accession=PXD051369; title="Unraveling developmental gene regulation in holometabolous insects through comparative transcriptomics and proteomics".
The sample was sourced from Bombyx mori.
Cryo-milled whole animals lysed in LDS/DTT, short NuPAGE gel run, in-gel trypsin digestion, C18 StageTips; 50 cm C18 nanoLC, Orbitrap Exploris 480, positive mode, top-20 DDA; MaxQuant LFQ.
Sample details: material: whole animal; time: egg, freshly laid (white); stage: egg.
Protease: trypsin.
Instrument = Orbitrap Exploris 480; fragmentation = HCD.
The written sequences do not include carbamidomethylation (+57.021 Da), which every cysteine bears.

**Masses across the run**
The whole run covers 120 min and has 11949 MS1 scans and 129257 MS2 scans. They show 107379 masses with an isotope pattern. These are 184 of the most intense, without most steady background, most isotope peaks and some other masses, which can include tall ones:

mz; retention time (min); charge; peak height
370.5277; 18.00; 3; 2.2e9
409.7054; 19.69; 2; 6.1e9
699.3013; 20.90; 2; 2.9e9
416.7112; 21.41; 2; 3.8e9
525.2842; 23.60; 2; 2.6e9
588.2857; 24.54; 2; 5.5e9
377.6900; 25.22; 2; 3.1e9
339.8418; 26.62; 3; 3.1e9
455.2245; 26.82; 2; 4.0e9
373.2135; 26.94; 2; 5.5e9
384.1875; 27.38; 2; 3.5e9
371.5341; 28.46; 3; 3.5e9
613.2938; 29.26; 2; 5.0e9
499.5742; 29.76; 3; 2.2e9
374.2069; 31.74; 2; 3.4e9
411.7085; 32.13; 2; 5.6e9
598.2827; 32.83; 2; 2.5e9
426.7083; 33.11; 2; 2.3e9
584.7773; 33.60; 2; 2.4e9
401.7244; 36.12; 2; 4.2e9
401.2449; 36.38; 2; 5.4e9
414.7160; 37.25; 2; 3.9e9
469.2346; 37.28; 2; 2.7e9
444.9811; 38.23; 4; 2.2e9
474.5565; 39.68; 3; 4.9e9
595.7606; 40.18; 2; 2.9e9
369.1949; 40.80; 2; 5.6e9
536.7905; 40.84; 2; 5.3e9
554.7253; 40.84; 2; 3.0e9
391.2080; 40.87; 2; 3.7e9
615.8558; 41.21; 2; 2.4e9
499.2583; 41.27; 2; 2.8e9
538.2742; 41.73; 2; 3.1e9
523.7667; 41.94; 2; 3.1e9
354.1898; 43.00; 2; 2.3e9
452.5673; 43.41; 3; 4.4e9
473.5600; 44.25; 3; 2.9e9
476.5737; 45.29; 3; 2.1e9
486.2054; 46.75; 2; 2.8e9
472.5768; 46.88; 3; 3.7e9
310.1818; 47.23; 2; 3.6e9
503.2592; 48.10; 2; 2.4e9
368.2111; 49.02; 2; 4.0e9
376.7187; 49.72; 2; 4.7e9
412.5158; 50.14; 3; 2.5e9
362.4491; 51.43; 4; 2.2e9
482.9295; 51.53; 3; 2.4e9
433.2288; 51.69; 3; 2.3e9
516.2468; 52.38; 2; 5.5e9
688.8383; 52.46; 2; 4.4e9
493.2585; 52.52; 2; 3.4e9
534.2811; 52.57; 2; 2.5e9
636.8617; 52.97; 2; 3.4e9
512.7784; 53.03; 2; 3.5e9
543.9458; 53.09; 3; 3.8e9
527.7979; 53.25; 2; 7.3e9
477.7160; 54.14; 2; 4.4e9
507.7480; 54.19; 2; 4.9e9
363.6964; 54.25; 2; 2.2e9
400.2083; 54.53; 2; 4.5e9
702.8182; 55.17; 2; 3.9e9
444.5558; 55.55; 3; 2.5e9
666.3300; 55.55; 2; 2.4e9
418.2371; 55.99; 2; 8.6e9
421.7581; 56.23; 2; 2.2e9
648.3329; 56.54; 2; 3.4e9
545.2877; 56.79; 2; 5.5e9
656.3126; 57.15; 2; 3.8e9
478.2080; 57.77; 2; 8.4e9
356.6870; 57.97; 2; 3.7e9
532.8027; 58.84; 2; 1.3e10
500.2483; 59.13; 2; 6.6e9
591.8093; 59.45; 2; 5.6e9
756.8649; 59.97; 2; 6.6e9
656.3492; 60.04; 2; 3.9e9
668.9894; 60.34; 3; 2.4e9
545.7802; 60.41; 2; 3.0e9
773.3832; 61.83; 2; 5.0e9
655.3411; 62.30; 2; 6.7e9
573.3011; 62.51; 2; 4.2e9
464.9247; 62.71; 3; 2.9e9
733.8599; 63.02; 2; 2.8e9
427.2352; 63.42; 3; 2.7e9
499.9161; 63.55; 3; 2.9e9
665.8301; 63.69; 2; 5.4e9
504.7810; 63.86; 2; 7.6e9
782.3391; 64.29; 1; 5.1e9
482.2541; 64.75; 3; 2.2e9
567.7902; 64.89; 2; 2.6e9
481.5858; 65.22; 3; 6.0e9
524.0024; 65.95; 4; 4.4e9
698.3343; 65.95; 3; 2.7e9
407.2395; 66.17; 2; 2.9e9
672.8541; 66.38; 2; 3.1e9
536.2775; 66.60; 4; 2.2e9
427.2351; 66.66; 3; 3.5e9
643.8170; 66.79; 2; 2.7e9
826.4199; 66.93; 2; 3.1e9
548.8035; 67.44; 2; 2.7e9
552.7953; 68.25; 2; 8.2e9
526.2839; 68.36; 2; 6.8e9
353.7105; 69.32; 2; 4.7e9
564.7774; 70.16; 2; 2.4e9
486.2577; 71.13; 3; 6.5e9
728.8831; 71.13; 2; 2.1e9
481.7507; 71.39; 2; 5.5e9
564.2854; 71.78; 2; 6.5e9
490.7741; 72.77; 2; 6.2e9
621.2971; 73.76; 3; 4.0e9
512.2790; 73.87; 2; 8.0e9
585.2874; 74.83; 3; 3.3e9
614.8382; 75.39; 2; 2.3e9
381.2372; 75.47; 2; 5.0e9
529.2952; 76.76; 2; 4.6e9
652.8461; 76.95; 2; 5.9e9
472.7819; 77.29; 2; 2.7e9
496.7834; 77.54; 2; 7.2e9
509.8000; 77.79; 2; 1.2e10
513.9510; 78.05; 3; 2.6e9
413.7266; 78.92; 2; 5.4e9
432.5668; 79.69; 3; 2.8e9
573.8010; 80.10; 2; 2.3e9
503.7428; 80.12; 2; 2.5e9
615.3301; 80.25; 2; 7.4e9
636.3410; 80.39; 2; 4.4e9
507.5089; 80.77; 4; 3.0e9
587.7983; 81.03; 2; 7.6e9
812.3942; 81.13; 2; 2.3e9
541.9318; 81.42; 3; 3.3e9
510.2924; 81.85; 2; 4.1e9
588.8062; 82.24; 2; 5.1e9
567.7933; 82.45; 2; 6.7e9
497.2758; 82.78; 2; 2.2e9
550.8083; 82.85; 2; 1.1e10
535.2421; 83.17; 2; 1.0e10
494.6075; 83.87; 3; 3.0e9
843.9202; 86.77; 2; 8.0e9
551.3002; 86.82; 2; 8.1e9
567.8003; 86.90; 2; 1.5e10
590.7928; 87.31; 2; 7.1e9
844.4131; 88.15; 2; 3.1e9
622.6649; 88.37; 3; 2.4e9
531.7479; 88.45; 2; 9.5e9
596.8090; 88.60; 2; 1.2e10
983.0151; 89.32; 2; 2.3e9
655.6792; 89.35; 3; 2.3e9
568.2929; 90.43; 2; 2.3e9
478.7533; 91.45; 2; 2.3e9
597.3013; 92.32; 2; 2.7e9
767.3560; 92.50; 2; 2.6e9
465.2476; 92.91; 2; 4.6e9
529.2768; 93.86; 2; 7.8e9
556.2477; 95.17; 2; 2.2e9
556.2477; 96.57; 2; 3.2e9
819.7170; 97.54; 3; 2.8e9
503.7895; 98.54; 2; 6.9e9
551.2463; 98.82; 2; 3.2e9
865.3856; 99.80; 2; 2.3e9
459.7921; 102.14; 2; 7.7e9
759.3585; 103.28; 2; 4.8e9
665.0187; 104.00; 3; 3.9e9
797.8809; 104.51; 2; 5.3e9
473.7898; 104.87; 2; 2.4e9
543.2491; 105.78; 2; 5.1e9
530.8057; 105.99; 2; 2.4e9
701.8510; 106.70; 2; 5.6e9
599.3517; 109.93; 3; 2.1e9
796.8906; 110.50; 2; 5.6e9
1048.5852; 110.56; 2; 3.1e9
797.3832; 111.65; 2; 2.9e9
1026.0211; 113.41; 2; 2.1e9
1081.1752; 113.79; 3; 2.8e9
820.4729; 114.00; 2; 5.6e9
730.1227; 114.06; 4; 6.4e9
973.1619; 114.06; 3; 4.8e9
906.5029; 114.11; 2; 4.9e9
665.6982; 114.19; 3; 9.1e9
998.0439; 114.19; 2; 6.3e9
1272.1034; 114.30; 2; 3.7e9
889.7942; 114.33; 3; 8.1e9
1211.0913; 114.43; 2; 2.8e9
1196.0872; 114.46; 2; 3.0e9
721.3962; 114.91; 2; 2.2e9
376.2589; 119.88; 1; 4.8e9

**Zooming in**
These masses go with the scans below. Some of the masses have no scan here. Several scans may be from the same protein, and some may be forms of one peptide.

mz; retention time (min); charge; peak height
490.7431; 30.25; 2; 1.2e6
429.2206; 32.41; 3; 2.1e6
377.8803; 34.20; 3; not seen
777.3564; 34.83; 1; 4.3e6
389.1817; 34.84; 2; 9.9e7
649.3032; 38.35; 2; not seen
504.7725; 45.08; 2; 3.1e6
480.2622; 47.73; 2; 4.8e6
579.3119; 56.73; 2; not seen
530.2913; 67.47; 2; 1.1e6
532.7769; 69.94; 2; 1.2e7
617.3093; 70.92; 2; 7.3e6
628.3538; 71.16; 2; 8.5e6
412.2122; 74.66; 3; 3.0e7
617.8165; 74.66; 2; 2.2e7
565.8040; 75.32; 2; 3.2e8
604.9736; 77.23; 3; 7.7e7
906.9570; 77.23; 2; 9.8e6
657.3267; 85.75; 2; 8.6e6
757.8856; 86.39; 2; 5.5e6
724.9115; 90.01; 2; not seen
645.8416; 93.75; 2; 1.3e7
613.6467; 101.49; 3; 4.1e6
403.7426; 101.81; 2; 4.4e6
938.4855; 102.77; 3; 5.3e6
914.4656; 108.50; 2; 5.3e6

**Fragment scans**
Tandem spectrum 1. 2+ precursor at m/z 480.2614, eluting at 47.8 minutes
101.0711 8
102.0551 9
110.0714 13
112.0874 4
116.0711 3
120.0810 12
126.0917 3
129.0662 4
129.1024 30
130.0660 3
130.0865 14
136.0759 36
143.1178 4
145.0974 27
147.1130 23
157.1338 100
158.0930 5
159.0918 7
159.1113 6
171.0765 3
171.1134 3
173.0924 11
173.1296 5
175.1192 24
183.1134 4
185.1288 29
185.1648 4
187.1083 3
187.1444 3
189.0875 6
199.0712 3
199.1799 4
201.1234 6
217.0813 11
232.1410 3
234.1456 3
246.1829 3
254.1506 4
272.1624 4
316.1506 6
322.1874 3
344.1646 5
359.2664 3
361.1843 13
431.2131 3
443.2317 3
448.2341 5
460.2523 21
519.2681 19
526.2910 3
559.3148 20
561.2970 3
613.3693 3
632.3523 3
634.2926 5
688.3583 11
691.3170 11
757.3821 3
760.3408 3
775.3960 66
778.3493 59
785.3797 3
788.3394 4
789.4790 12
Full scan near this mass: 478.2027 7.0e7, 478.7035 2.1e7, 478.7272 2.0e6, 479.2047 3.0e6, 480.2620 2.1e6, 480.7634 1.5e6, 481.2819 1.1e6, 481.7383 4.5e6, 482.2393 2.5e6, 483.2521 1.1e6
Labelled peaks: 175.1192 -> y1, 361.1843 -> y3, 460.2523 -> y4, 688.3583 -> y6, 775.3960 -> y7, 185.1288 -> b2, 272.1624 -> b3, 158.0930 -> y1-NH3, 757.3821 -> y7-H2O, 254.1506 -> b3-H2O, 157.1338 -> a2, 173.1296 -> internal LS-CO, 183.1134 -> internal LS-H2O, 189.0875 -> internal SE-CO, 199.0712 -> internal SE-H2O, 201.1234 -> internal LS, 217.0813 -> internal SE, 316.1506 -> internal SEV, 102.0551 -> imm E, 112.0874 -> imm R-NH3
Sequence: ALSEVVGER
ID confidence: confident
Other candidates: none found

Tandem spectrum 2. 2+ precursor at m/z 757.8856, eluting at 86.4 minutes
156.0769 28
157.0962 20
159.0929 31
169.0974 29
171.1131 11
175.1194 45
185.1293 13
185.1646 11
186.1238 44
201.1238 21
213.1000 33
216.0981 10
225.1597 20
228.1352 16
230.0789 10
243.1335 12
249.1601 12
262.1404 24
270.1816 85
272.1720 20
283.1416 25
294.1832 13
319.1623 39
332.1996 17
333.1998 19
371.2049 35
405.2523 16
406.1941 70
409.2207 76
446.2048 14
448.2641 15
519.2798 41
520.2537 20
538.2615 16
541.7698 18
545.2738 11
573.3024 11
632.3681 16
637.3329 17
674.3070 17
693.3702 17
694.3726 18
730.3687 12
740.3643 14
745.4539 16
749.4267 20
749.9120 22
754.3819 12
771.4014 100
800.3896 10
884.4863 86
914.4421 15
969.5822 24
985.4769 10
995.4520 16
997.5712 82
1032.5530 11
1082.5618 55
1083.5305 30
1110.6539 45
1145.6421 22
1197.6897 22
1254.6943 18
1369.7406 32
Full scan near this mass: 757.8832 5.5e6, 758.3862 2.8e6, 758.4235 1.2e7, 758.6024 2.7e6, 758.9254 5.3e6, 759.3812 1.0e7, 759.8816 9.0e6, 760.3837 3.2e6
Labelled peaks: 156.0769 -> y1, 213.1000 -> y2, 409.2207 -> y4, 538.2615 -> y5, 637.3329 -> y6, 800.3896 -> y7, 914.4421 -> y8, 985.4769 -> y9, 541.7698 -> y10²⁺, 157.0962 -> b2, 270.1816 -> b3, 520.2537 -> y5-H2O, 283.1416 -> internal PAN, 446.2048 -> internal YPAN, 545.2738 -> internal PANYV
Sequence: VGLYPANYVEPVGH
ID confidence: confident
Other candidates: none found

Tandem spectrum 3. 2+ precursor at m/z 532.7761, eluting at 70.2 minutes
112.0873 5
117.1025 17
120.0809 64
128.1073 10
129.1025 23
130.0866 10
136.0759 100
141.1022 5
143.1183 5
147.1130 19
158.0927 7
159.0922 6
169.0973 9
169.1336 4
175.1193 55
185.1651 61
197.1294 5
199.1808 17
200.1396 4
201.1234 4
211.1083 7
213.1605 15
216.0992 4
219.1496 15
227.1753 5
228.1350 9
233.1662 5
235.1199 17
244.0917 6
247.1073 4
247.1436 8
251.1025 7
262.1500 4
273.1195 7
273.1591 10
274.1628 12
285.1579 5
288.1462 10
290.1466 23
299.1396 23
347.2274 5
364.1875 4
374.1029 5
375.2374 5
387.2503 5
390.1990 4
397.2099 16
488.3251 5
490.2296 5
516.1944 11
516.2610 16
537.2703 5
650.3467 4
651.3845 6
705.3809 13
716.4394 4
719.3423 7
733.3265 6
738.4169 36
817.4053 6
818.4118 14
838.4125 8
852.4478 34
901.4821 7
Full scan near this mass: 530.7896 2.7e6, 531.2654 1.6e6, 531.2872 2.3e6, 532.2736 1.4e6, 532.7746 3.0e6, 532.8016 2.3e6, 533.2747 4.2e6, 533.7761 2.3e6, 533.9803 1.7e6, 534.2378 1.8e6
Labelled peaks: 175.1193 -> y1, 262.1500 -> y2, 375.2374 -> y3, 488.3251 -> y4, 651.3845 -> y5, 738.4169 -> y6, 901.4821 -> y7, 158.0927 -> y1-NH3, 299.1396 -> a2, 364.1875 -> internal SYL, 112.0873 -> imm R-NH3, 136.0759 -> imm Y
Sequence: YYSYLISR
ID confidence: confident
Other candidates: none found

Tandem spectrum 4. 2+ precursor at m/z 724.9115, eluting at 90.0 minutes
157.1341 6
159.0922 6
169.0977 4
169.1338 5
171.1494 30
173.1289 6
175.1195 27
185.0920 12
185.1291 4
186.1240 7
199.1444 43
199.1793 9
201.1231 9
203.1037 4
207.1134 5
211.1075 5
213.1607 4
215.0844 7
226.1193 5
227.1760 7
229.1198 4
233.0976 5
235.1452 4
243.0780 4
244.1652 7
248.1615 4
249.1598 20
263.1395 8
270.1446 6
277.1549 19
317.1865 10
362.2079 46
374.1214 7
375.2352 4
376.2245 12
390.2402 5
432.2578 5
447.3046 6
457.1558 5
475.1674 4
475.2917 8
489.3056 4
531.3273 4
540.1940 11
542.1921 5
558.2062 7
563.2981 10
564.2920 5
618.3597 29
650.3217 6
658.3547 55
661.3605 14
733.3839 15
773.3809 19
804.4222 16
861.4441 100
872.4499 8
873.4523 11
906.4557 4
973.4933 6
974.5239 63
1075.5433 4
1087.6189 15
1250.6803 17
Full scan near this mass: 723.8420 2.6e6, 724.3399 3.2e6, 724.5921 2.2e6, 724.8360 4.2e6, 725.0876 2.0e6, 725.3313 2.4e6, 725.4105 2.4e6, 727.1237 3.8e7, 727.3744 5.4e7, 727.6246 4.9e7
Labelled peaks: 175.1195 -> y1, 375.2352 -> y3, 531.3273 -> y5, 618.3597 -> y6, 733.3839 -> y7, 804.4222 -> y8, 861.4441 -> y9, 974.5239 -> y10, 1087.6189 -> y11, 1250.6803 -> y12, 199.1444 -> b2, 362.2079 -> b3, 475.2917 -> b4, 171.1494 -> a2, 173.1289 -> internal VT-CO, 199.1793 -> internal LL-CO, 201.1231 -> internal VT, 227.1760 -> internal LL, 235.1452 -> internal VY-CO, 249.1598 -> internal YL-CO, 263.1395 -> internal VY, 277.1549 -> internal YL, 376.2245 -> internal VYL, 390.2402 -> internal YLL, 489.3056 -> internal VYLL
Sequence: VVYLLGADSGVVTR
ID confidence: confident
Other candidates: none found

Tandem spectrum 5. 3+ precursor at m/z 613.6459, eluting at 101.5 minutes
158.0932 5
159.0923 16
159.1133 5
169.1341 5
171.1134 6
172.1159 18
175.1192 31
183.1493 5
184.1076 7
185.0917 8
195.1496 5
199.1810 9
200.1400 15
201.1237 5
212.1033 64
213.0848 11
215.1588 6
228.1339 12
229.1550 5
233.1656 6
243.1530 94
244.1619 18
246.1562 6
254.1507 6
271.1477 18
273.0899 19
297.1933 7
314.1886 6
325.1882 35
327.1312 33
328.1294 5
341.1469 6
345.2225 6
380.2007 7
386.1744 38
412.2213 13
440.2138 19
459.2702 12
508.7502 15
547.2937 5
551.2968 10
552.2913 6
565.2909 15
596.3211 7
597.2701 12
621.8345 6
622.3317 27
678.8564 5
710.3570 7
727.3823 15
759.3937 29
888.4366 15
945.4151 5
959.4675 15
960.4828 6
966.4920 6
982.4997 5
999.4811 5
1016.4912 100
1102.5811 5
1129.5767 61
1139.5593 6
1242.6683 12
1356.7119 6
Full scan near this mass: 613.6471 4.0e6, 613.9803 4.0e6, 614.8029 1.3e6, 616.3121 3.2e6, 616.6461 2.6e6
Labelled peaks: 175.1192 -> y1, 246.1562 -> y2, 345.2225 -> y3, 459.2702 -> y4, 622.3317 -> y5, 759.3937 -> y6, 380.2007 -> y6²⁺, 888.4366 -> y7, 959.4675 -> y8, 1016.4912 -> y9, 508.7502 -> y9²⁺, 1129.5767 -> y10, 565.2909 -> y10²⁺, 1242.6683 -> y11, 621.8345 -> y11²⁺, 1356.7119 -> y12, 678.8564 -> y12²⁺, 727.3823 -> y13²⁺, 271.1477 -> b2, 386.1744 -> b3, 597.2701 -> b5, 710.3570 -> b6, 158.0932 -> y1-NH3, 243.1530 -> a2, 171.1134 -> internal IG, 184.1076 -> internal PN-CO, 200.1400 -> internal NI-CO, 212.1033 -> internal PN, 228.1339 -> internal NI, 325.1882 -> internal PNI, 327.1312 -> internal DPN, 440.2138 -> internal DPNI
Sequence: [Delta:H(2)C(2)]-IMDPNIIGAEHYNVAR
ID confidence: fairly confident
Other candidates: none found

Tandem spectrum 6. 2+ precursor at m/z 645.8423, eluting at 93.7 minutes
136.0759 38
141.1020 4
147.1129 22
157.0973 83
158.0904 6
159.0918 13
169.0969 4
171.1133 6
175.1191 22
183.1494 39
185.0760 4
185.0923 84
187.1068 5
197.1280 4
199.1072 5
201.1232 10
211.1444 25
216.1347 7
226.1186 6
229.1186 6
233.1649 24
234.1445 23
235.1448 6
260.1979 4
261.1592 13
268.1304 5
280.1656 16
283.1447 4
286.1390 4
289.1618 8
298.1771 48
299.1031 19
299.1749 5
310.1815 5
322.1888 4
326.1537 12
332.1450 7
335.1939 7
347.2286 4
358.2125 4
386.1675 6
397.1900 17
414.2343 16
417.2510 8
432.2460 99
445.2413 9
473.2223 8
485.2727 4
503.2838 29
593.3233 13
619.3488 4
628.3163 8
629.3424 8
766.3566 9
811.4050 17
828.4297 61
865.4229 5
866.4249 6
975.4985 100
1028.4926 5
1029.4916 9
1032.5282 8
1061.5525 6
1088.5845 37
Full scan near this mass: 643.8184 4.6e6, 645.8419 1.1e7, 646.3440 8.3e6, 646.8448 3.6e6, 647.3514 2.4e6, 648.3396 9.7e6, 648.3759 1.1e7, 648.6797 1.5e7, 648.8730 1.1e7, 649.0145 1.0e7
Labelled peaks: none
Sequence: unassigned

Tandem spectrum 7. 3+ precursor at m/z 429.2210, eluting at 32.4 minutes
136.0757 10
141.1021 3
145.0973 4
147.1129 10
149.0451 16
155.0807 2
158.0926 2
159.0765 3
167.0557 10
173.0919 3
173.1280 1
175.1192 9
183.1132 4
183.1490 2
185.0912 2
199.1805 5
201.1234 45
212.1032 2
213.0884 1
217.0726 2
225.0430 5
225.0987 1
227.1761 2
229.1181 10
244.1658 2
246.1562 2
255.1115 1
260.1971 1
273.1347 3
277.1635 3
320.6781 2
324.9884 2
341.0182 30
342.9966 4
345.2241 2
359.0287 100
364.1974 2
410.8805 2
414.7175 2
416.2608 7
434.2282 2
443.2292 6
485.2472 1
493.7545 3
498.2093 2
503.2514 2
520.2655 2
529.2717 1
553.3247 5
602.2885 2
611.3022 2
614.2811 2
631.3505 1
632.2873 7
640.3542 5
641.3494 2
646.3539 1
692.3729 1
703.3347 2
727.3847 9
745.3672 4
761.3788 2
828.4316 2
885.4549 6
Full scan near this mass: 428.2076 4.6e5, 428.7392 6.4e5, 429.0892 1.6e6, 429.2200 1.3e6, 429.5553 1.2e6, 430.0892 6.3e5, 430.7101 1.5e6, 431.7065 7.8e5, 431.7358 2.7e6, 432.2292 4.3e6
Labelled peaks: 175.1192 -> y1, 246.1562 -> y2, 345.2241 -> y3, 416.2608 -> y4, 553.3247 -> y5, 277.1635 -> y5²⁺, 640.3542 -> y6, 320.6781 -> y6²⁺, 727.3847 -> y7, 364.1974 -> y7²⁺, 828.4316 -> y8, 414.7175 -> y8²⁺, 885.4549 -> y9, 443.2292 -> y9²⁺, 493.7545 -> y10²⁺, 529.2717 -> y11²⁺, 229.1181 -> b2, 158.0926 -> y1-NH3, 434.2282 -> y9-H2O²⁺, 520.2655 -> y11-H2O²⁺, 201.1234 -> a2
Sequence: DLATGTSSHAVAR
ID confidence: confident
Other candidates: none found

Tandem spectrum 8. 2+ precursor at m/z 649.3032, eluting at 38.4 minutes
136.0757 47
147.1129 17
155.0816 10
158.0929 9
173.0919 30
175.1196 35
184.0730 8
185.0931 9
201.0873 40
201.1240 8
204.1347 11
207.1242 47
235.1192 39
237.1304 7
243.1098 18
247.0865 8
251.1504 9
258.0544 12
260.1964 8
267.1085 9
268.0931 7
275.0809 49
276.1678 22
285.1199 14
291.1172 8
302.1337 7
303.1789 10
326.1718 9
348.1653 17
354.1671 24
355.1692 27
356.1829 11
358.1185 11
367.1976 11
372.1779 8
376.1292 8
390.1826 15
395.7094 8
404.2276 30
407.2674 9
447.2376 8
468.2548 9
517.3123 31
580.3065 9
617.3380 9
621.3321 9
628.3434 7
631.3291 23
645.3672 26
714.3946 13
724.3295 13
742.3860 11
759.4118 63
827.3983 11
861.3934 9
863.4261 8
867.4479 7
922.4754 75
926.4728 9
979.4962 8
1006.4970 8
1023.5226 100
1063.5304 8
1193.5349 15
Labelled peaks: 175.1196 -> y1, 276.1678 -> y2, 404.2276 -> y3, 517.3123 -> y4, 645.3672 -> y5, 759.4118 -> y6, 922.4754 -> y7, 1023.5226 -> y8, 275.0809 -> b2, 376.1292 -> b3, 158.0929 -> y1-NH3, 628.3434 -> y5-NH3, 742.3860 -> y6-NH3, 1006.4970 -> y8-NH3, 258.0544 -> b2-NH3, 358.1185 -> b3-H2O, 247.0865 -> a2, 243.1098 -> internal NQ, 136.0757 -> imm Y
Sequence: NCTYNQLQTR
ID confidence: confident
Other candidates: none found

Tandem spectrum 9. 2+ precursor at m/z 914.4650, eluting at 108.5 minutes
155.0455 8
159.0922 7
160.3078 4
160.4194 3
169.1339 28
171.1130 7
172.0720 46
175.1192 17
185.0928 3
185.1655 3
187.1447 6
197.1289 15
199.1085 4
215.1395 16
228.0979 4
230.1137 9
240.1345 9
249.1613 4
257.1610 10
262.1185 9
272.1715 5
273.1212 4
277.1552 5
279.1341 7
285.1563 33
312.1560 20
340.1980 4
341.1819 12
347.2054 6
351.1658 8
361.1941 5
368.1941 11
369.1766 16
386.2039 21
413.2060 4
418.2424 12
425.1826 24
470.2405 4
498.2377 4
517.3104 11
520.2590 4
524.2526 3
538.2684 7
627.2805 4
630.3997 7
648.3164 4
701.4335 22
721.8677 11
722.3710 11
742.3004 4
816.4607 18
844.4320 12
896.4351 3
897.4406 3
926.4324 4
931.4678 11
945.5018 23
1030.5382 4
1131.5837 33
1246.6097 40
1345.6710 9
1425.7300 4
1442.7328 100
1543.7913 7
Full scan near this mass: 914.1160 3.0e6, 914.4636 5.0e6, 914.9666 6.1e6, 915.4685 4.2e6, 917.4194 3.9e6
Labelled peaks: 175.1192 -> y1, 347.2054 -> y3, 418.2424 -> y4, 517.3104 -> y5, 630.3997 -> y6, 701.4335 -> y7, 816.4607 -> y8, 945.5018 -> y9, 1131.5837 -> y10, 1246.6097 -> y11, 1345.6710 -> y12, 1442.7328 -> y13, 721.8677 -> y13²⁺, 1543.7913 -> y14, 172.0720 -> b2, 285.1563 -> b3, 386.2039 -> b4, 155.0455 -> b2-NH3, 368.1941 -> b4-H2O, 369.1766 -> b4-NH3, 257.1610 -> a3, 169.1339 -> internal PV-CO, 171.1130 -> internal VA, 187.1447 -> internal LT-CO, 197.1289 -> internal PV, 199.1085 -> internal TP, 215.1395 -> internal LT, 312.1560 -> internal PVD, 413.2060 -> internal TPVD, 498.2377 -> internal PVDW, 627.2805 -> internal PVDWE, 159.0922 -> imm W, 722.3710 -> y13²⁺ 13C
Sequence: GNLTPVDWEDAIVATAR
ID confidence: confident
Other candidates: none found

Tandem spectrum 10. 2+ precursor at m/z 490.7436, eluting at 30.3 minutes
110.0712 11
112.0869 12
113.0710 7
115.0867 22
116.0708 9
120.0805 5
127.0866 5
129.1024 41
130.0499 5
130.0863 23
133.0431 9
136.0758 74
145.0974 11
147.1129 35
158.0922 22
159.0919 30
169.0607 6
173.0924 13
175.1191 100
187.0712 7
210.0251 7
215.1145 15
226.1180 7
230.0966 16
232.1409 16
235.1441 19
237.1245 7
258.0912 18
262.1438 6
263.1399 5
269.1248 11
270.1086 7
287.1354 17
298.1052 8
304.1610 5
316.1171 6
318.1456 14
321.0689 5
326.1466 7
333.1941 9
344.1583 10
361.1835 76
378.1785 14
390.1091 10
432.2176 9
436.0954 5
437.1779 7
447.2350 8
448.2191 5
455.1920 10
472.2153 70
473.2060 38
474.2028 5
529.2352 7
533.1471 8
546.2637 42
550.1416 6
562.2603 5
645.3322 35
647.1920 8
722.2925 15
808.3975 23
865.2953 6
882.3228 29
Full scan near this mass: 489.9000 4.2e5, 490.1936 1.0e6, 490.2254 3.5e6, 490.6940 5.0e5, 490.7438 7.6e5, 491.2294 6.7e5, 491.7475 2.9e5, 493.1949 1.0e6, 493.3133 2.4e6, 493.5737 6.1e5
Labelled peaks: 175.1191 -> y1, 232.1409 -> y2, 361.1835 -> y3, 432.2176 -> y4, 546.2637 -> y5, 645.3322 -> y6, 808.3975 -> y7, 173.0924 -> b2, 158.0922 -> y1-NH3, 215.1145 -> y2-NH3, 344.1583 -> y3-NH3, 529.2352 -> y5-NH3, 318.1456 -> b3-H2O, 145.0974 -> a2, 169.0607 -> internal EG-H2O, 187.0712 -> internal EG, 235.1441 -> internal YV-CO, 263.1399 -> internal YV, 448.2191 -> internal YVNA, 112.0869 -> imm R-NH3, 136.0758 -> imm Y
Sequence: ATYVNAEGR
ID confidence: confident
Other candidates: none found

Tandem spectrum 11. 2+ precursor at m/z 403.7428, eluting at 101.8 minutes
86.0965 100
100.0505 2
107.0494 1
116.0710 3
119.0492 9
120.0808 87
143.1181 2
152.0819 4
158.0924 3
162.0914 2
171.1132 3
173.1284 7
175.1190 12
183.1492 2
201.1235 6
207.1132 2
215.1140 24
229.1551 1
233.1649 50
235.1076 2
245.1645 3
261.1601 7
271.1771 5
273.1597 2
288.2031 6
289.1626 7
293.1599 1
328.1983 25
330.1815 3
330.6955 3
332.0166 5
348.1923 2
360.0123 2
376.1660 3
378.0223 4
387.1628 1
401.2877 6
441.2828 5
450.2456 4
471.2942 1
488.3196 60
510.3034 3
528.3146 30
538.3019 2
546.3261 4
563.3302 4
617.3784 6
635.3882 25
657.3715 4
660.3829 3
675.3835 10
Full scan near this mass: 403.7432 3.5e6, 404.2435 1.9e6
Labelled peaks: none
Sequence: no confident match

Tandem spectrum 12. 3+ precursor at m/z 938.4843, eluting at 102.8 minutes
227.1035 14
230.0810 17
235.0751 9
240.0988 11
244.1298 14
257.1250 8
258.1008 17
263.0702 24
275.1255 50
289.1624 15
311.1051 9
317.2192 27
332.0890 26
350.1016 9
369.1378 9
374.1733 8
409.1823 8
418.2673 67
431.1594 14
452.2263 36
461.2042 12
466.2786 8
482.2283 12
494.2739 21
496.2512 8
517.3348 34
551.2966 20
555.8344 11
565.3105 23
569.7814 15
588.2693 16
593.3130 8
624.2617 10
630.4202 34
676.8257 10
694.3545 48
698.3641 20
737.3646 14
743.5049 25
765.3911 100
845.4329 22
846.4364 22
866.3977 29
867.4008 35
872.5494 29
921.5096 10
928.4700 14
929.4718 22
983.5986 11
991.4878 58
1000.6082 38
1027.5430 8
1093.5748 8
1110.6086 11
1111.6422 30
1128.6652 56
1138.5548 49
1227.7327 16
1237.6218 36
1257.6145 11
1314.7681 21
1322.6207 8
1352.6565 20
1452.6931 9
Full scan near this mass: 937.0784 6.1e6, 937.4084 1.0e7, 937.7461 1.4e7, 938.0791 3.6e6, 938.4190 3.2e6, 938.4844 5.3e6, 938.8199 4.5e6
Labelled peaks: 317.2192 -> y3, 418.2673 -> y4, 517.3348 -> y5, 630.4202 -> y6, 743.5049 -> y7, 872.5494 -> y8, 1000.6082 -> y9, 1128.6652 -> y10, 1227.7327 -> y11, 1314.7681 -> y12, 244.1298 -> b3, 494.2739 -> b5, 565.3105 -> b6, 694.3545 -> b7, 765.3911 -> b8, 991.4878 -> b10, 496.2512 -> b10²⁺, 1138.5548 -> b11, 569.7814 -> b11²⁺, 1237.6218 -> b12, 1352.6565 -> b13, 676.8257 -> b13²⁺, 1111.6422 -> y10-NH3, 555.8344 -> y10-H2O²⁺, 466.2786 -> a5, 227.1035 -> internal PE, 235.0751 -> internal M[Oxidation]S, 257.1250 -> internal QQ, 263.0702 -> internal DM[Oxidation], 350.1016 -> internal DM[Oxidation]S, 374.1733 -> internal PEF, 409.1823 -> internal HAEA, 588.2693 -> internal PEFVD
Sequence: TAAIHAEAPEFVDM[Oxidation]SVQQEILVTGIK
ID confidence: confident
Other candidates: none found

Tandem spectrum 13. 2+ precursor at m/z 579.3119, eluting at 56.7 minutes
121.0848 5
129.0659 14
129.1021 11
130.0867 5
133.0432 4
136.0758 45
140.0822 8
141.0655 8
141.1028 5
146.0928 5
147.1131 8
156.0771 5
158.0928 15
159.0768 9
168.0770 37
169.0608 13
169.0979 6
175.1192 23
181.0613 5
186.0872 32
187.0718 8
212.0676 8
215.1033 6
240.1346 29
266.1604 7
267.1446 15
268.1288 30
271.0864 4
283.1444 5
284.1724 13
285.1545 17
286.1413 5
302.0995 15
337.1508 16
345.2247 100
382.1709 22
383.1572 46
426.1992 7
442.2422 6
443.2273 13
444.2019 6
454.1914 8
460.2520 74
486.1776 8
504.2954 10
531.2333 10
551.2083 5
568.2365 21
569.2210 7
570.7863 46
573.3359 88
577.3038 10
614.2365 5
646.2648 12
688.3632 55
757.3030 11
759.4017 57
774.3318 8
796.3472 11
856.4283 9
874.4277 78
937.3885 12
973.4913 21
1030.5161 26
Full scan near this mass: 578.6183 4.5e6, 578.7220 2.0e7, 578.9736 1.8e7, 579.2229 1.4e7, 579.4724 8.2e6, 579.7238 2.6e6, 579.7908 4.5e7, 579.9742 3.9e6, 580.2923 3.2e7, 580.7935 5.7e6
Labelled peaks: 175.1192 -> y1, 345.2247 -> y3, 169.0979 -> b2, 240.1346 -> b3, 158.0928 -> y1-NH3, 337.1508 -> b4-NH3, 141.1028 -> a2, 443.2273 -> internal NNIT
Sequence: APANNITMAVR
ID confidence: fairly confident
Other candidates: none found

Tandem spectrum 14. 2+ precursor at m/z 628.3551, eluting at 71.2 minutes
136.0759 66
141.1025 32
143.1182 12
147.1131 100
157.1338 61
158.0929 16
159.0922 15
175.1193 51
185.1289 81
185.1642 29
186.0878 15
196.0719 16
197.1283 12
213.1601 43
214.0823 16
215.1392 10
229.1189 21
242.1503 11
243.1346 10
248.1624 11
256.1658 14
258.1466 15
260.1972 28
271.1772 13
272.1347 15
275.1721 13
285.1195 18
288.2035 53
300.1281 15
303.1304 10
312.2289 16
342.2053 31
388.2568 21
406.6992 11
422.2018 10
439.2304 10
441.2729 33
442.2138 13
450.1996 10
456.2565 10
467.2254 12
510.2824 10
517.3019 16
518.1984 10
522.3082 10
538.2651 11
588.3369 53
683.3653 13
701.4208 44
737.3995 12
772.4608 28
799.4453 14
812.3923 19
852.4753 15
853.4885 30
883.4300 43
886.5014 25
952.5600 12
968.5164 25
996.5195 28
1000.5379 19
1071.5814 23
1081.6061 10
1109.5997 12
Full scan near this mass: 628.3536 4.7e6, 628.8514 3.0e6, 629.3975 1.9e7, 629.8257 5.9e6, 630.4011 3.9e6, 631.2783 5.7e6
Labelled peaks: 147.1131 -> y1, 275.1721 -> y2, 388.2568 -> y3, 517.3019 -> y4, 588.3369 -> y5, 701.4208 -> y6, 772.4608 -> y7, 886.5014 -> y8, 1000.5379 -> y9, 1071.5814 -> y10, 185.1289 -> b2, 256.1658 -> b3, 1109.5997 -> b11, 258.1466 -> y2-NH3, 342.2053 -> y6-H2O²⁺, 467.2254 -> b5-NH3, 538.2651 -> b6-NH3, 157.1338 -> a2, 1081.6061 -> a11
Sequence: LAANNALAELQK
ID confidence: confident
Other candidates: none found

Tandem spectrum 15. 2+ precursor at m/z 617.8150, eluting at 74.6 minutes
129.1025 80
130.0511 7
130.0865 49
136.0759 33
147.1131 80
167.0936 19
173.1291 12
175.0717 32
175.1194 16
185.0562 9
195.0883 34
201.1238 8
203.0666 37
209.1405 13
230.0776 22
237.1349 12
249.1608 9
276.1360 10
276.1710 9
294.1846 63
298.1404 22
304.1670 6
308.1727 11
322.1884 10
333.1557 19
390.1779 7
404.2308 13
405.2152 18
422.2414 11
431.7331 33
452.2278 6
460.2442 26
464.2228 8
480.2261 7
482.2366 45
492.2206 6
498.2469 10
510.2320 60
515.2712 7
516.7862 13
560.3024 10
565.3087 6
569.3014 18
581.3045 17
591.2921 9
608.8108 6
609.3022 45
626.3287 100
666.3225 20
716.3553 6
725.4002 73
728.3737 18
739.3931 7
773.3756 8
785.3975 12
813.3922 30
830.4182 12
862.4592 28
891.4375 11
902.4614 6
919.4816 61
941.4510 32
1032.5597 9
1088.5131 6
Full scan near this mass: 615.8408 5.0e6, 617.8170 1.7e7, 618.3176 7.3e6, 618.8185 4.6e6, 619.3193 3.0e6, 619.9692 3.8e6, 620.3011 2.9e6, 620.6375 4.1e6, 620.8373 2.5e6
Labelled peaks: 147.1131 -> y1, 294.1846 -> y2, 422.2414 -> y3, 626.3287 -> y5, 725.4002 -> y6, 862.4592 -> y7, 431.7331 -> y7²⁺, 919.4816 -> y8, 460.2442 -> y8²⁺, 1032.5597 -> y9, 516.7862 -> y9²⁺, 560.3024 -> y10²⁺, 203.0666 -> b2, 510.2320 -> b5, 609.3022 -> b6, 666.3225 -> b7, 813.3922 -> b8, 941.4510 -> b9, 1088.5131 -> b10, 129.1025 -> y1-H2O, 130.0865 -> y1-NH3, 276.1710 -> y2-H2O, 404.2308 -> y3-H2O, 405.2152 -> y3-NH3, 902.4614 -> y8-NH3, 185.0562 -> b2-H2O, 298.1404 -> b3-H2O, 492.2206 -> b5-H2O, 591.2921 -> b6-H2O, 175.0717 -> a2, 482.2366 -> a5, 581.3045 -> a6, 785.3975 -> a8, 608.8108 -> p-H2O²⁺, 167.0936 -> internal GH-CO, 173.1291 -> internal SL-CO, 195.0883 -> internal GH, 201.1238 -> internal SL, 209.1405 -> internal HV-CO, 237.1349 -> internal HV, 276.1360 -> internal FQ, 304.1670 -> internal VGF, 308.1727 -> internal LGH, 333.1557 -> internal GFQ, 480.2261 -> internal GFQF
Sequence: DSLGHVGFQFK
ID confidence: confident
Other candidates: none found

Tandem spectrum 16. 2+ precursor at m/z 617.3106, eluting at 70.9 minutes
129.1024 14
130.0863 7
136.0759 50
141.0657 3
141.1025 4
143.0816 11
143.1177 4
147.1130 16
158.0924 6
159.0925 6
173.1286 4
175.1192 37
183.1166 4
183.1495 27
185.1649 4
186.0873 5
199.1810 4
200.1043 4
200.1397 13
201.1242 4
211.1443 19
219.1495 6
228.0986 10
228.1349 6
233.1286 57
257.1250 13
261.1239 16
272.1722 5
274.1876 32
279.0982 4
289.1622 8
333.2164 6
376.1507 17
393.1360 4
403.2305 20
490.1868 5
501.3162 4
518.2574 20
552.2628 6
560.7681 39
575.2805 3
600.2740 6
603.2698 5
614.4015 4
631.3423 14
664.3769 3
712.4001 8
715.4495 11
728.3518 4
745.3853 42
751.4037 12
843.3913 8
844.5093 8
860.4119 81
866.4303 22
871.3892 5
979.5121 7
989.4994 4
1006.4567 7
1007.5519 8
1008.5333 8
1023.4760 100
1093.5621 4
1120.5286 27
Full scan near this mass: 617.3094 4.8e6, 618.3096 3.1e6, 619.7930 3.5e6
Labelled peaks: 175.1192 -> y1, 274.1876 -> y2, 403.2305 -> y3, 518.2574 -> y4, 631.3423 -> y5, 745.3853 -> y6, 860.4119 -> y7, 1023.4760 -> y8, 1120.5286 -> y9, 560.7681 -> y9²⁺, 211.1443 -> b2, 158.0924 -> y1-NH3, 728.3518 -> y6-NH3, 843.3913 -> y7-NH3, 1006.4567 -> y8-NH3, 183.1495 -> a2, 200.1397 -> internal NL-CO, 228.1349 -> internal NL, 233.1286 -> internal PY-CO, 261.1239 -> internal PY, 279.0982 -> internal YD, 376.1507 -> internal PYD, 136.0759 -> imm Y
Sequence: LPYDNLDEVR
ID confidence: confident
Other candidates: none found

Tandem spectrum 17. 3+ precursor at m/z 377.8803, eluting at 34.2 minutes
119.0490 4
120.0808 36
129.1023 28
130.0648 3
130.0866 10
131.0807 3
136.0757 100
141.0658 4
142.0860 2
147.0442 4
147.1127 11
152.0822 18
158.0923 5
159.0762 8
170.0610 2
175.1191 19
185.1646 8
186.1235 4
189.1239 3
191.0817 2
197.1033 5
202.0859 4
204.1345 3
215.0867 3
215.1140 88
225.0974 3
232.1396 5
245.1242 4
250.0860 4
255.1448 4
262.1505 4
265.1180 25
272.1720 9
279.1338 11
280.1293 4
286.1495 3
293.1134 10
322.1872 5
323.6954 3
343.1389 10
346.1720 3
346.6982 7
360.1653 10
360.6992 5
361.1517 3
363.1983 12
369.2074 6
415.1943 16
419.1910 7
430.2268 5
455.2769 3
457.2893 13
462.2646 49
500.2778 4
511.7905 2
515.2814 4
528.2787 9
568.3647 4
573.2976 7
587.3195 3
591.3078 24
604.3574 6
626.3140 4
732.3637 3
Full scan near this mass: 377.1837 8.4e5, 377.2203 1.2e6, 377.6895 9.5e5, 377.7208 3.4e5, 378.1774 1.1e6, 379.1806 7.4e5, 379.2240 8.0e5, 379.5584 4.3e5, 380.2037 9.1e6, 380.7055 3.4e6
Labelled peaks: 175.1191 -> y1, 272.1720 -> y2, 457.2893 -> y4, 604.3574 -> y5, 286.1495 -> b2, 415.1943 -> b3, 528.2787 -> b4, 732.3637 -> b6, 158.0923 -> y1-NH3, 255.1448 -> y2-NH3, 120.0808 -> imm F
Sequence: REELFGKPR
ID confidence: confident
Other candidates: none found

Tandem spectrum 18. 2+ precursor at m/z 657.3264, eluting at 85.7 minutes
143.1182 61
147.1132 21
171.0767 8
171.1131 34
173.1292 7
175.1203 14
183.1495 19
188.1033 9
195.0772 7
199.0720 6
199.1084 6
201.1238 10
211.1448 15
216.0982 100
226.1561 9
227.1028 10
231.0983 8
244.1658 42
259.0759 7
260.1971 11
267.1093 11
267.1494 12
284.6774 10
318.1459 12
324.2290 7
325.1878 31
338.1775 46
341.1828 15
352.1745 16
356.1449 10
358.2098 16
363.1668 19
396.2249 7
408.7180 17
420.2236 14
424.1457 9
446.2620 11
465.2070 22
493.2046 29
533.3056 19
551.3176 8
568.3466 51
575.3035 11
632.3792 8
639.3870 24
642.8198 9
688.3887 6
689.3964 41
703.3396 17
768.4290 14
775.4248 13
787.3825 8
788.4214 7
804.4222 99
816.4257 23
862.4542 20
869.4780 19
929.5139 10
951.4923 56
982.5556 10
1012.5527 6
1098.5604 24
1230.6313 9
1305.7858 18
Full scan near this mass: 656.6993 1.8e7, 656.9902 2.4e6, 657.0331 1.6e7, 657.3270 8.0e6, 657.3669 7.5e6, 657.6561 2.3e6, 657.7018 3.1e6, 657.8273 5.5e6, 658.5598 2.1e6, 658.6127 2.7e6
Labelled peaks: 175.1203 -> y1, 420.2236 -> y4, 533.3056 -> y5, 632.3792 -> y6, 689.3964 -> y7, 804.4222 -> y8, 951.4923 -> y9, 1098.5604 -> y10, 216.0982 -> b2, 363.1668 -> b3, 199.0720 -> b2-NH3, 493.2046 -> b4-NH3, 188.1033 -> a2
Sequence: TNFFN[Deamidated]GVISASR
ID confidence: confident
Other candidates: none found

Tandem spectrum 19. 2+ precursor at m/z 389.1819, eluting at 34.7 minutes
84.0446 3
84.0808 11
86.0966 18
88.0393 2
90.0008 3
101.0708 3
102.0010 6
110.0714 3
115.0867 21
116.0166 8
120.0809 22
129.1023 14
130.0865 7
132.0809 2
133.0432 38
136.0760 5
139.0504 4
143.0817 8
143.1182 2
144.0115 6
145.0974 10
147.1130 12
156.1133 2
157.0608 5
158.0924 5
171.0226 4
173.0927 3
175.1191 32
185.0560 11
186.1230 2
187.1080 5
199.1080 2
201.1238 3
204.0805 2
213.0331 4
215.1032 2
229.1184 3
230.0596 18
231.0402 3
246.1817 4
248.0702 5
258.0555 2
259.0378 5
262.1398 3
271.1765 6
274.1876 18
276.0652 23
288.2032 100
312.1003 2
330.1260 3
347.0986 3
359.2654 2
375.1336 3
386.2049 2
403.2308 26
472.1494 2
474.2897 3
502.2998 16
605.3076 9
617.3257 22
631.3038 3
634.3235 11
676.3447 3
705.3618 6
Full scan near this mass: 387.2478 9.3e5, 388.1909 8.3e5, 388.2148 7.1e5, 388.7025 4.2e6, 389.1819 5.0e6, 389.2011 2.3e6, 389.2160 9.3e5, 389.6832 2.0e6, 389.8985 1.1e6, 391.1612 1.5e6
Labelled peaks: 147.1130 -> y1, 246.1817 -> y2, 502.2998 -> y5, 617.3257 -> y6, 276.0652 -> b2, 347.0986 -> b3, 129.1023 -> y1-H2O, 130.0865 -> y1-NH3, 258.0555 -> b2-H2O, 133.0432 -> a1, 248.0702 -> a2, 84.0808 -> imm K-NH3, 88.0393 -> imm D
Sequence: CDAANVK
ID confidence: confident
Other candidates: none found

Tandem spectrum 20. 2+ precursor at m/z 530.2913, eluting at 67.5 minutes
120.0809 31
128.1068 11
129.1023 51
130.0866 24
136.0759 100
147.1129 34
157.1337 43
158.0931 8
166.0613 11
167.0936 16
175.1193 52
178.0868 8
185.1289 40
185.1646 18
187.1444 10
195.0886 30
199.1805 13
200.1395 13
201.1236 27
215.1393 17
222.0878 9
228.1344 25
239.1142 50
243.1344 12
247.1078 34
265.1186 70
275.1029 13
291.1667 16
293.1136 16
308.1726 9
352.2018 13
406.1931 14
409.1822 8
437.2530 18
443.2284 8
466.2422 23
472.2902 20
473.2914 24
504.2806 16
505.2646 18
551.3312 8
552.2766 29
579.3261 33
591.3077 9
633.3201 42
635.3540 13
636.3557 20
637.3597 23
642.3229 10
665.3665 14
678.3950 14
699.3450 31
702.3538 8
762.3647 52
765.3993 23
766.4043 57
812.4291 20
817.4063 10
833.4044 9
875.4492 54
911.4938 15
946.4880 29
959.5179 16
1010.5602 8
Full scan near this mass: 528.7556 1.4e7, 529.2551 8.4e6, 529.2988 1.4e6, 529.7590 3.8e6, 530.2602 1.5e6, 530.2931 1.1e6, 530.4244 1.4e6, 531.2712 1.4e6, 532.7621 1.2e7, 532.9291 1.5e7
Labelled peaks: 175.1193 -> y1, 504.2806 -> y4, 633.3201 -> y5, 762.3647 -> y6, 875.4492 -> y7, 946.4880 -> y8, 185.1289 -> b2, 158.0931 -> y1-NH3, 157.1337 -> a2
Sequence: LALEESLER
ID confidence: fairly confident
Other candidates: none found

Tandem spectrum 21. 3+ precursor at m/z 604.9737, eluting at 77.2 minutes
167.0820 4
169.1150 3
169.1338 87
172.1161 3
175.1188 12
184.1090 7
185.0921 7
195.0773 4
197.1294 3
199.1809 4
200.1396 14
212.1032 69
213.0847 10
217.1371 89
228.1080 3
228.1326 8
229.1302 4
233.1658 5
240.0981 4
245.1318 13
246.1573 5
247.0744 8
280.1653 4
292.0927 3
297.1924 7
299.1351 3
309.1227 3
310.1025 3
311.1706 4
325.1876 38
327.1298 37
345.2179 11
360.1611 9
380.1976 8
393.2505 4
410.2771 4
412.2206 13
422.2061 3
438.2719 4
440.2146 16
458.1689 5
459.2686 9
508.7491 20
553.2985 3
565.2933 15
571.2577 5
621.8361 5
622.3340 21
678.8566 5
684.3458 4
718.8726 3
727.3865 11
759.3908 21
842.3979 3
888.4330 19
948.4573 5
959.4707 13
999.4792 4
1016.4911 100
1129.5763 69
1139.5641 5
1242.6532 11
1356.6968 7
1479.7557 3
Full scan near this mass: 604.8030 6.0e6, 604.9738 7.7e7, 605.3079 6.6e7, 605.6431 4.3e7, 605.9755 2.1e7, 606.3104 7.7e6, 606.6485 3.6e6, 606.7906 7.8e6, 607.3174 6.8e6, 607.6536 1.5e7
Compared with scan 5, the neutral mass is about 26.02 Da lighter. Recurring here: scan 5's y9²⁺, y10, y10²⁺, y11, y11²⁺, y12, y12²⁺ and y13²⁺. Shifted by that mass: that scan's b2 to 245.1318, b3 to 360.1611, b5 to 571.2577, b6 to 684.3458.
Labelled peaks: 175.1188 -> y1, 246.1573 -> y2, 345.2179 -> y3, 459.2686 -> y4, 622.3340 -> y5, 759.3908 -> y6, 380.1976 -> y6²⁺, 888.4330 -> y7, 959.4707 -> y8, 1016.4911 -> y9, 508.7491 -> y9²⁺, 1129.5763 -> y10, 565.2933 -> y10²⁺, 1242.6532 -> y11, 621.8361 -> y11²⁺, 1356.6968 -> y12, 678.8566 -> y12²⁺, 727.3865 -> y13²⁺, 245.1318 -> b2, 360.1611 -> b3, 571.2577 -> b5, 684.3458 -> b6, 229.1302 -> y2-NH3, 999.4792 -> y9-NH3, 718.8726 -> y13-NH3²⁺, 217.1371 -> a2, 184.1090 -> internal PN-CO, 200.1396 -> internal NI-CO, 212.1032 -> internal PN, 228.1326 -> internal NI, 247.0744 -> internal MD, 325.1876 -> internal PNI, 327.1298 -> internal DPN, 438.2719 -> internal PNII, 440.2146 -> internal DPNI, 458.1689 -> internal MDPN
Sequence: IMDPNIIGAEHYNVAR
ID confidence: confident
Other candidates: none found

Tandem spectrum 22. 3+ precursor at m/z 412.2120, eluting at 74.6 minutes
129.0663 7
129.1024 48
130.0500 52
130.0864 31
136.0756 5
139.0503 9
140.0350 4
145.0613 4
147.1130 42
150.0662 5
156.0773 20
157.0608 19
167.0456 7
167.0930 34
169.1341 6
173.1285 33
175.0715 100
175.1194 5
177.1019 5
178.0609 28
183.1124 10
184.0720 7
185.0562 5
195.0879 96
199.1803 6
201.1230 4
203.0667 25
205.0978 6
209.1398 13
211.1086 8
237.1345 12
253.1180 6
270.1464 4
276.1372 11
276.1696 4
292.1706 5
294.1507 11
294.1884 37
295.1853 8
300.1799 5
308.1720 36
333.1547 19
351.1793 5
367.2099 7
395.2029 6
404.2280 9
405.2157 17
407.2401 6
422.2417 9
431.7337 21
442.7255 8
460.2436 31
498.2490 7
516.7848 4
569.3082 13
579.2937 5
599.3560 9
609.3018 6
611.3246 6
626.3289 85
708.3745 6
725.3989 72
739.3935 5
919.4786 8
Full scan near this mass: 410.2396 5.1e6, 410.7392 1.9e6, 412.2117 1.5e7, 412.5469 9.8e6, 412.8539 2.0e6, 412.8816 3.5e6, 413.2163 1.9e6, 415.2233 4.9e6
The same neutral mass as scan 15, in a different charge state and at about the same time. The peaks in common include that scan's y1, y3, y5, y6, y7²⁺, y8, y8²⁺ and y9²⁺.
Labelled peaks: 147.1130 -> y1, 422.2417 -> y3, 569.3082 -> y4, 626.3289 -> y5, 725.3989 -> y6, 431.7337 -> y7²⁺, 919.4786 -> y8, 460.2436 -> y8²⁺, 516.7848 -> y9²⁺, 203.0667 -> b2, 609.3018 -> b6, 129.1024 -> y1-H2O, 130.0864 -> y1-NH3, 276.1696 -> y2-H2O, 404.2280 -> y3-H2O, 405.2157 -> y3-NH3, 708.3745 -> y6-NH3, 185.0562 -> b2-H2O, 175.0715 -> a2, 167.0930 -> internal GH-CO, 173.1285 -> internal SL-CO, 177.1019 -> internal GF-CO, 183.1124 -> internal SL-H2O, 195.0879 -> internal GH, 201.1230 -> internal SL, 205.0978 -> internal GF, 209.1398 -> internal HV-CO, 237.1345 -> internal HV, 276.1372 -> internal FQ, 308.1720 -> internal LGH, 333.1547 -> internal GFQ, 351.1793 -> internal GHVG, 395.2029 -> internal SLGH, 407.2401 -> internal LGHV
Sequence: DSLGHVGFQFK
ID confidence: confident
Other candidates: none found

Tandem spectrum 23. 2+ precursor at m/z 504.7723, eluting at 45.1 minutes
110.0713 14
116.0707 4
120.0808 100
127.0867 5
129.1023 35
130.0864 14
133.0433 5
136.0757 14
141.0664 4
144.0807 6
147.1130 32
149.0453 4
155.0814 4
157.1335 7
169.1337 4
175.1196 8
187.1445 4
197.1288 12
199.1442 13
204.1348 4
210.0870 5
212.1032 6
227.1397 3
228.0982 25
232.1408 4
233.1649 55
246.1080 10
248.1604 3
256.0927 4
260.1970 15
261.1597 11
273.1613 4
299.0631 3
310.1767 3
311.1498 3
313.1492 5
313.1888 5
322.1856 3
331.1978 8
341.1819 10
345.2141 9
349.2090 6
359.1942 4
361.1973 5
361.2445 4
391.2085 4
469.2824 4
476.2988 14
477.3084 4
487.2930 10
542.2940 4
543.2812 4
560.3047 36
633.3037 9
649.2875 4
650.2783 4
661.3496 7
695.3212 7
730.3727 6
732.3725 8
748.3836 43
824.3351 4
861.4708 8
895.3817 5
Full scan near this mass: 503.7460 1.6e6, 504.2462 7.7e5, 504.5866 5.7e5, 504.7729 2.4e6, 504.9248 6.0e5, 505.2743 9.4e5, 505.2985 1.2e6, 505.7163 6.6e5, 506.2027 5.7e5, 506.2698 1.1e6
Labelled peaks: 147.1130 -> y1, 248.1604 -> y2, 349.2090 -> y3, 560.3047 -> y5, 661.3496 -> y6, 748.3836 -> y7, 861.4708 -> y8, 261.1597 -> b2, 129.1023 -> y1-H2O, 130.0864 -> y1-NH3, 331.1978 -> y3-H2O, 542.2940 -> y5-H2O, 543.2812 -> y5-NH3, 730.3727 -> y7-H2O, 233.1649 -> a2, 212.1032 -> internal PN, 313.1492 -> internal TPN, 120.0808 -> imm F
Sequence: FLSTPNTTK
ID confidence: confident
Other candidates: none found

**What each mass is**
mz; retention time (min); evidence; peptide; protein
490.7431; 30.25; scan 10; ATYVNAEGR; NADH-ubiquinone oxidoreductase 75 kDa subunit, mitochondrial (A0A8R2AP21)
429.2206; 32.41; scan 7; DLATGTSSHAVAR; NADH-ubiquinone oxidoreductase 75 kDa subunit, mitochondrial (A0A8R2AP21)
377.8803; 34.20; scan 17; REELFGKPR; E3 ubiquitin-protein ligase UBR5 (A0A8R2R3T1)
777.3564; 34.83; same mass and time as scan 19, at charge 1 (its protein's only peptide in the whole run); CDAANVK; Atos-like conserved domain-containing protein (A0A8R2QXV9) (rests on one peptide)
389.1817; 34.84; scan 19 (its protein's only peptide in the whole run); CDAANVK; Atos-like conserved domain-containing protein (A0A8R2QXV9) (rests on one peptide)
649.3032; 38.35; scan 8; NCTYNQLQTR; Transcription elongation factor (Q1HQ13)
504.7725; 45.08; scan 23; FLSTPNTTK; Transcription elongation factor (Q1HQ13)
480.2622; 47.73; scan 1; ALSEVVGER; NADH-ubiquinone oxidoreductase 75 kDa subunit, mitochondrial (A0A8R2AP21)
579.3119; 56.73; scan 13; APANNITMAVR; Syndecan binding protein (Q1HQB3)
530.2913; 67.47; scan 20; LALEESLER; FHA domain-containing protein (A0A8R2AL21)
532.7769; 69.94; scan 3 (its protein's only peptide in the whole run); YYSYLISR; Peptidase M3A/M3B catalytic domain-containing protein (A0A8R2G8E9) (rests on one peptide)
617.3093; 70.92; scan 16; LPYDNLDEVR; NADH-ubiquinone oxidoreductase 75 kDa subunit, mitochondrial (A0A8R2AP21)
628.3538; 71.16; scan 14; LAANNALAELQK; FHA domain-containing protein (A0A8R2AL21)
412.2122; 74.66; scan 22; DSLGHVGFQFK; Syndecan binding protein (Q1HQB3)
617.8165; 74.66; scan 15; DSLGHVGFQFK; Syndecan binding protein (Q1HQB3)
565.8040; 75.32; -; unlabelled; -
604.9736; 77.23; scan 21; IMDPNIIGAEHYNVAR; ATP synthase subunit beta (Q1HPT1)
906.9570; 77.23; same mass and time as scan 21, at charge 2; IMDPNIIGAEHYNVAR; ATP synthase subunit beta (Q1HPT1)
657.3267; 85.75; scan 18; TNFFN[Deamidated]GVISASR; Transcription elongation factor (Q1HQ13)
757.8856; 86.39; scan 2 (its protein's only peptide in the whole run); VGLYPANYVEPVGH; Protein kinase C and casein kinase substrate in neurons protein 1 (A0A8R2M0T2) (rests on one peptide)
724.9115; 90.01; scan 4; VVYLLGADSGVVTR; NADH-ubiquinone oxidoreductase 75 kDa subunit, mitochondrial (A0A8R2AP21)
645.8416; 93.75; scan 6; unlabelled; -
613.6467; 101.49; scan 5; [Delta:H(2)C(2)]-IMDPNIIGAEHYNVAR; ATP synthase subunit beta (Q1HPT1)
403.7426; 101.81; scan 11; unlabelled; -
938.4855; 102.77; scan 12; TAAIHAEAPEFVDM[Oxidation]SVQQEILVTGIK; ATP synthase subunit beta (Q1HPT1)
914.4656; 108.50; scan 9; GNLTPVDWEDAIVATAR; NADH-ubiquinone oxidoreductase 75 kDa subunit, mitochondrial (A0A8R2AP21)

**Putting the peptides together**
- Scans 1, 4, 7, 9, 10 and 16: 6 peptides of NADH-ubiquinone oxidoreductase 75 kDa subunit, mitochondrial (A0A8R2AP21). These scans cover residues 321-337, 463-475, 554-567, 604-612 and 635-653 of its 731 residues.
- Scans 5, 12 and 21: 2 peptides of ATP synthase subunit beta (Q1HPT1). These scans cover residues 152-177 and 396-411 of its 516 residues.
- Scans 8, 18 and 23: 3 peptides of Transcription elongation factor (732942, Q1HQ13). These scans cover residues 80-88, 195-206 and 257-266 of its 288 residues.
- Scans 13, 15 and 22: 2 peptides of Syndecan binding protein (732879, Q1HQB3). These scans cover residues 171-181 and 194-204 of its 286 residues.
- Scans 14 and 20: 2 peptides of FHA domain-containing protein (A0A8R2AL21). These scans cover residues 280-288 and 305-316 of its 797 residues.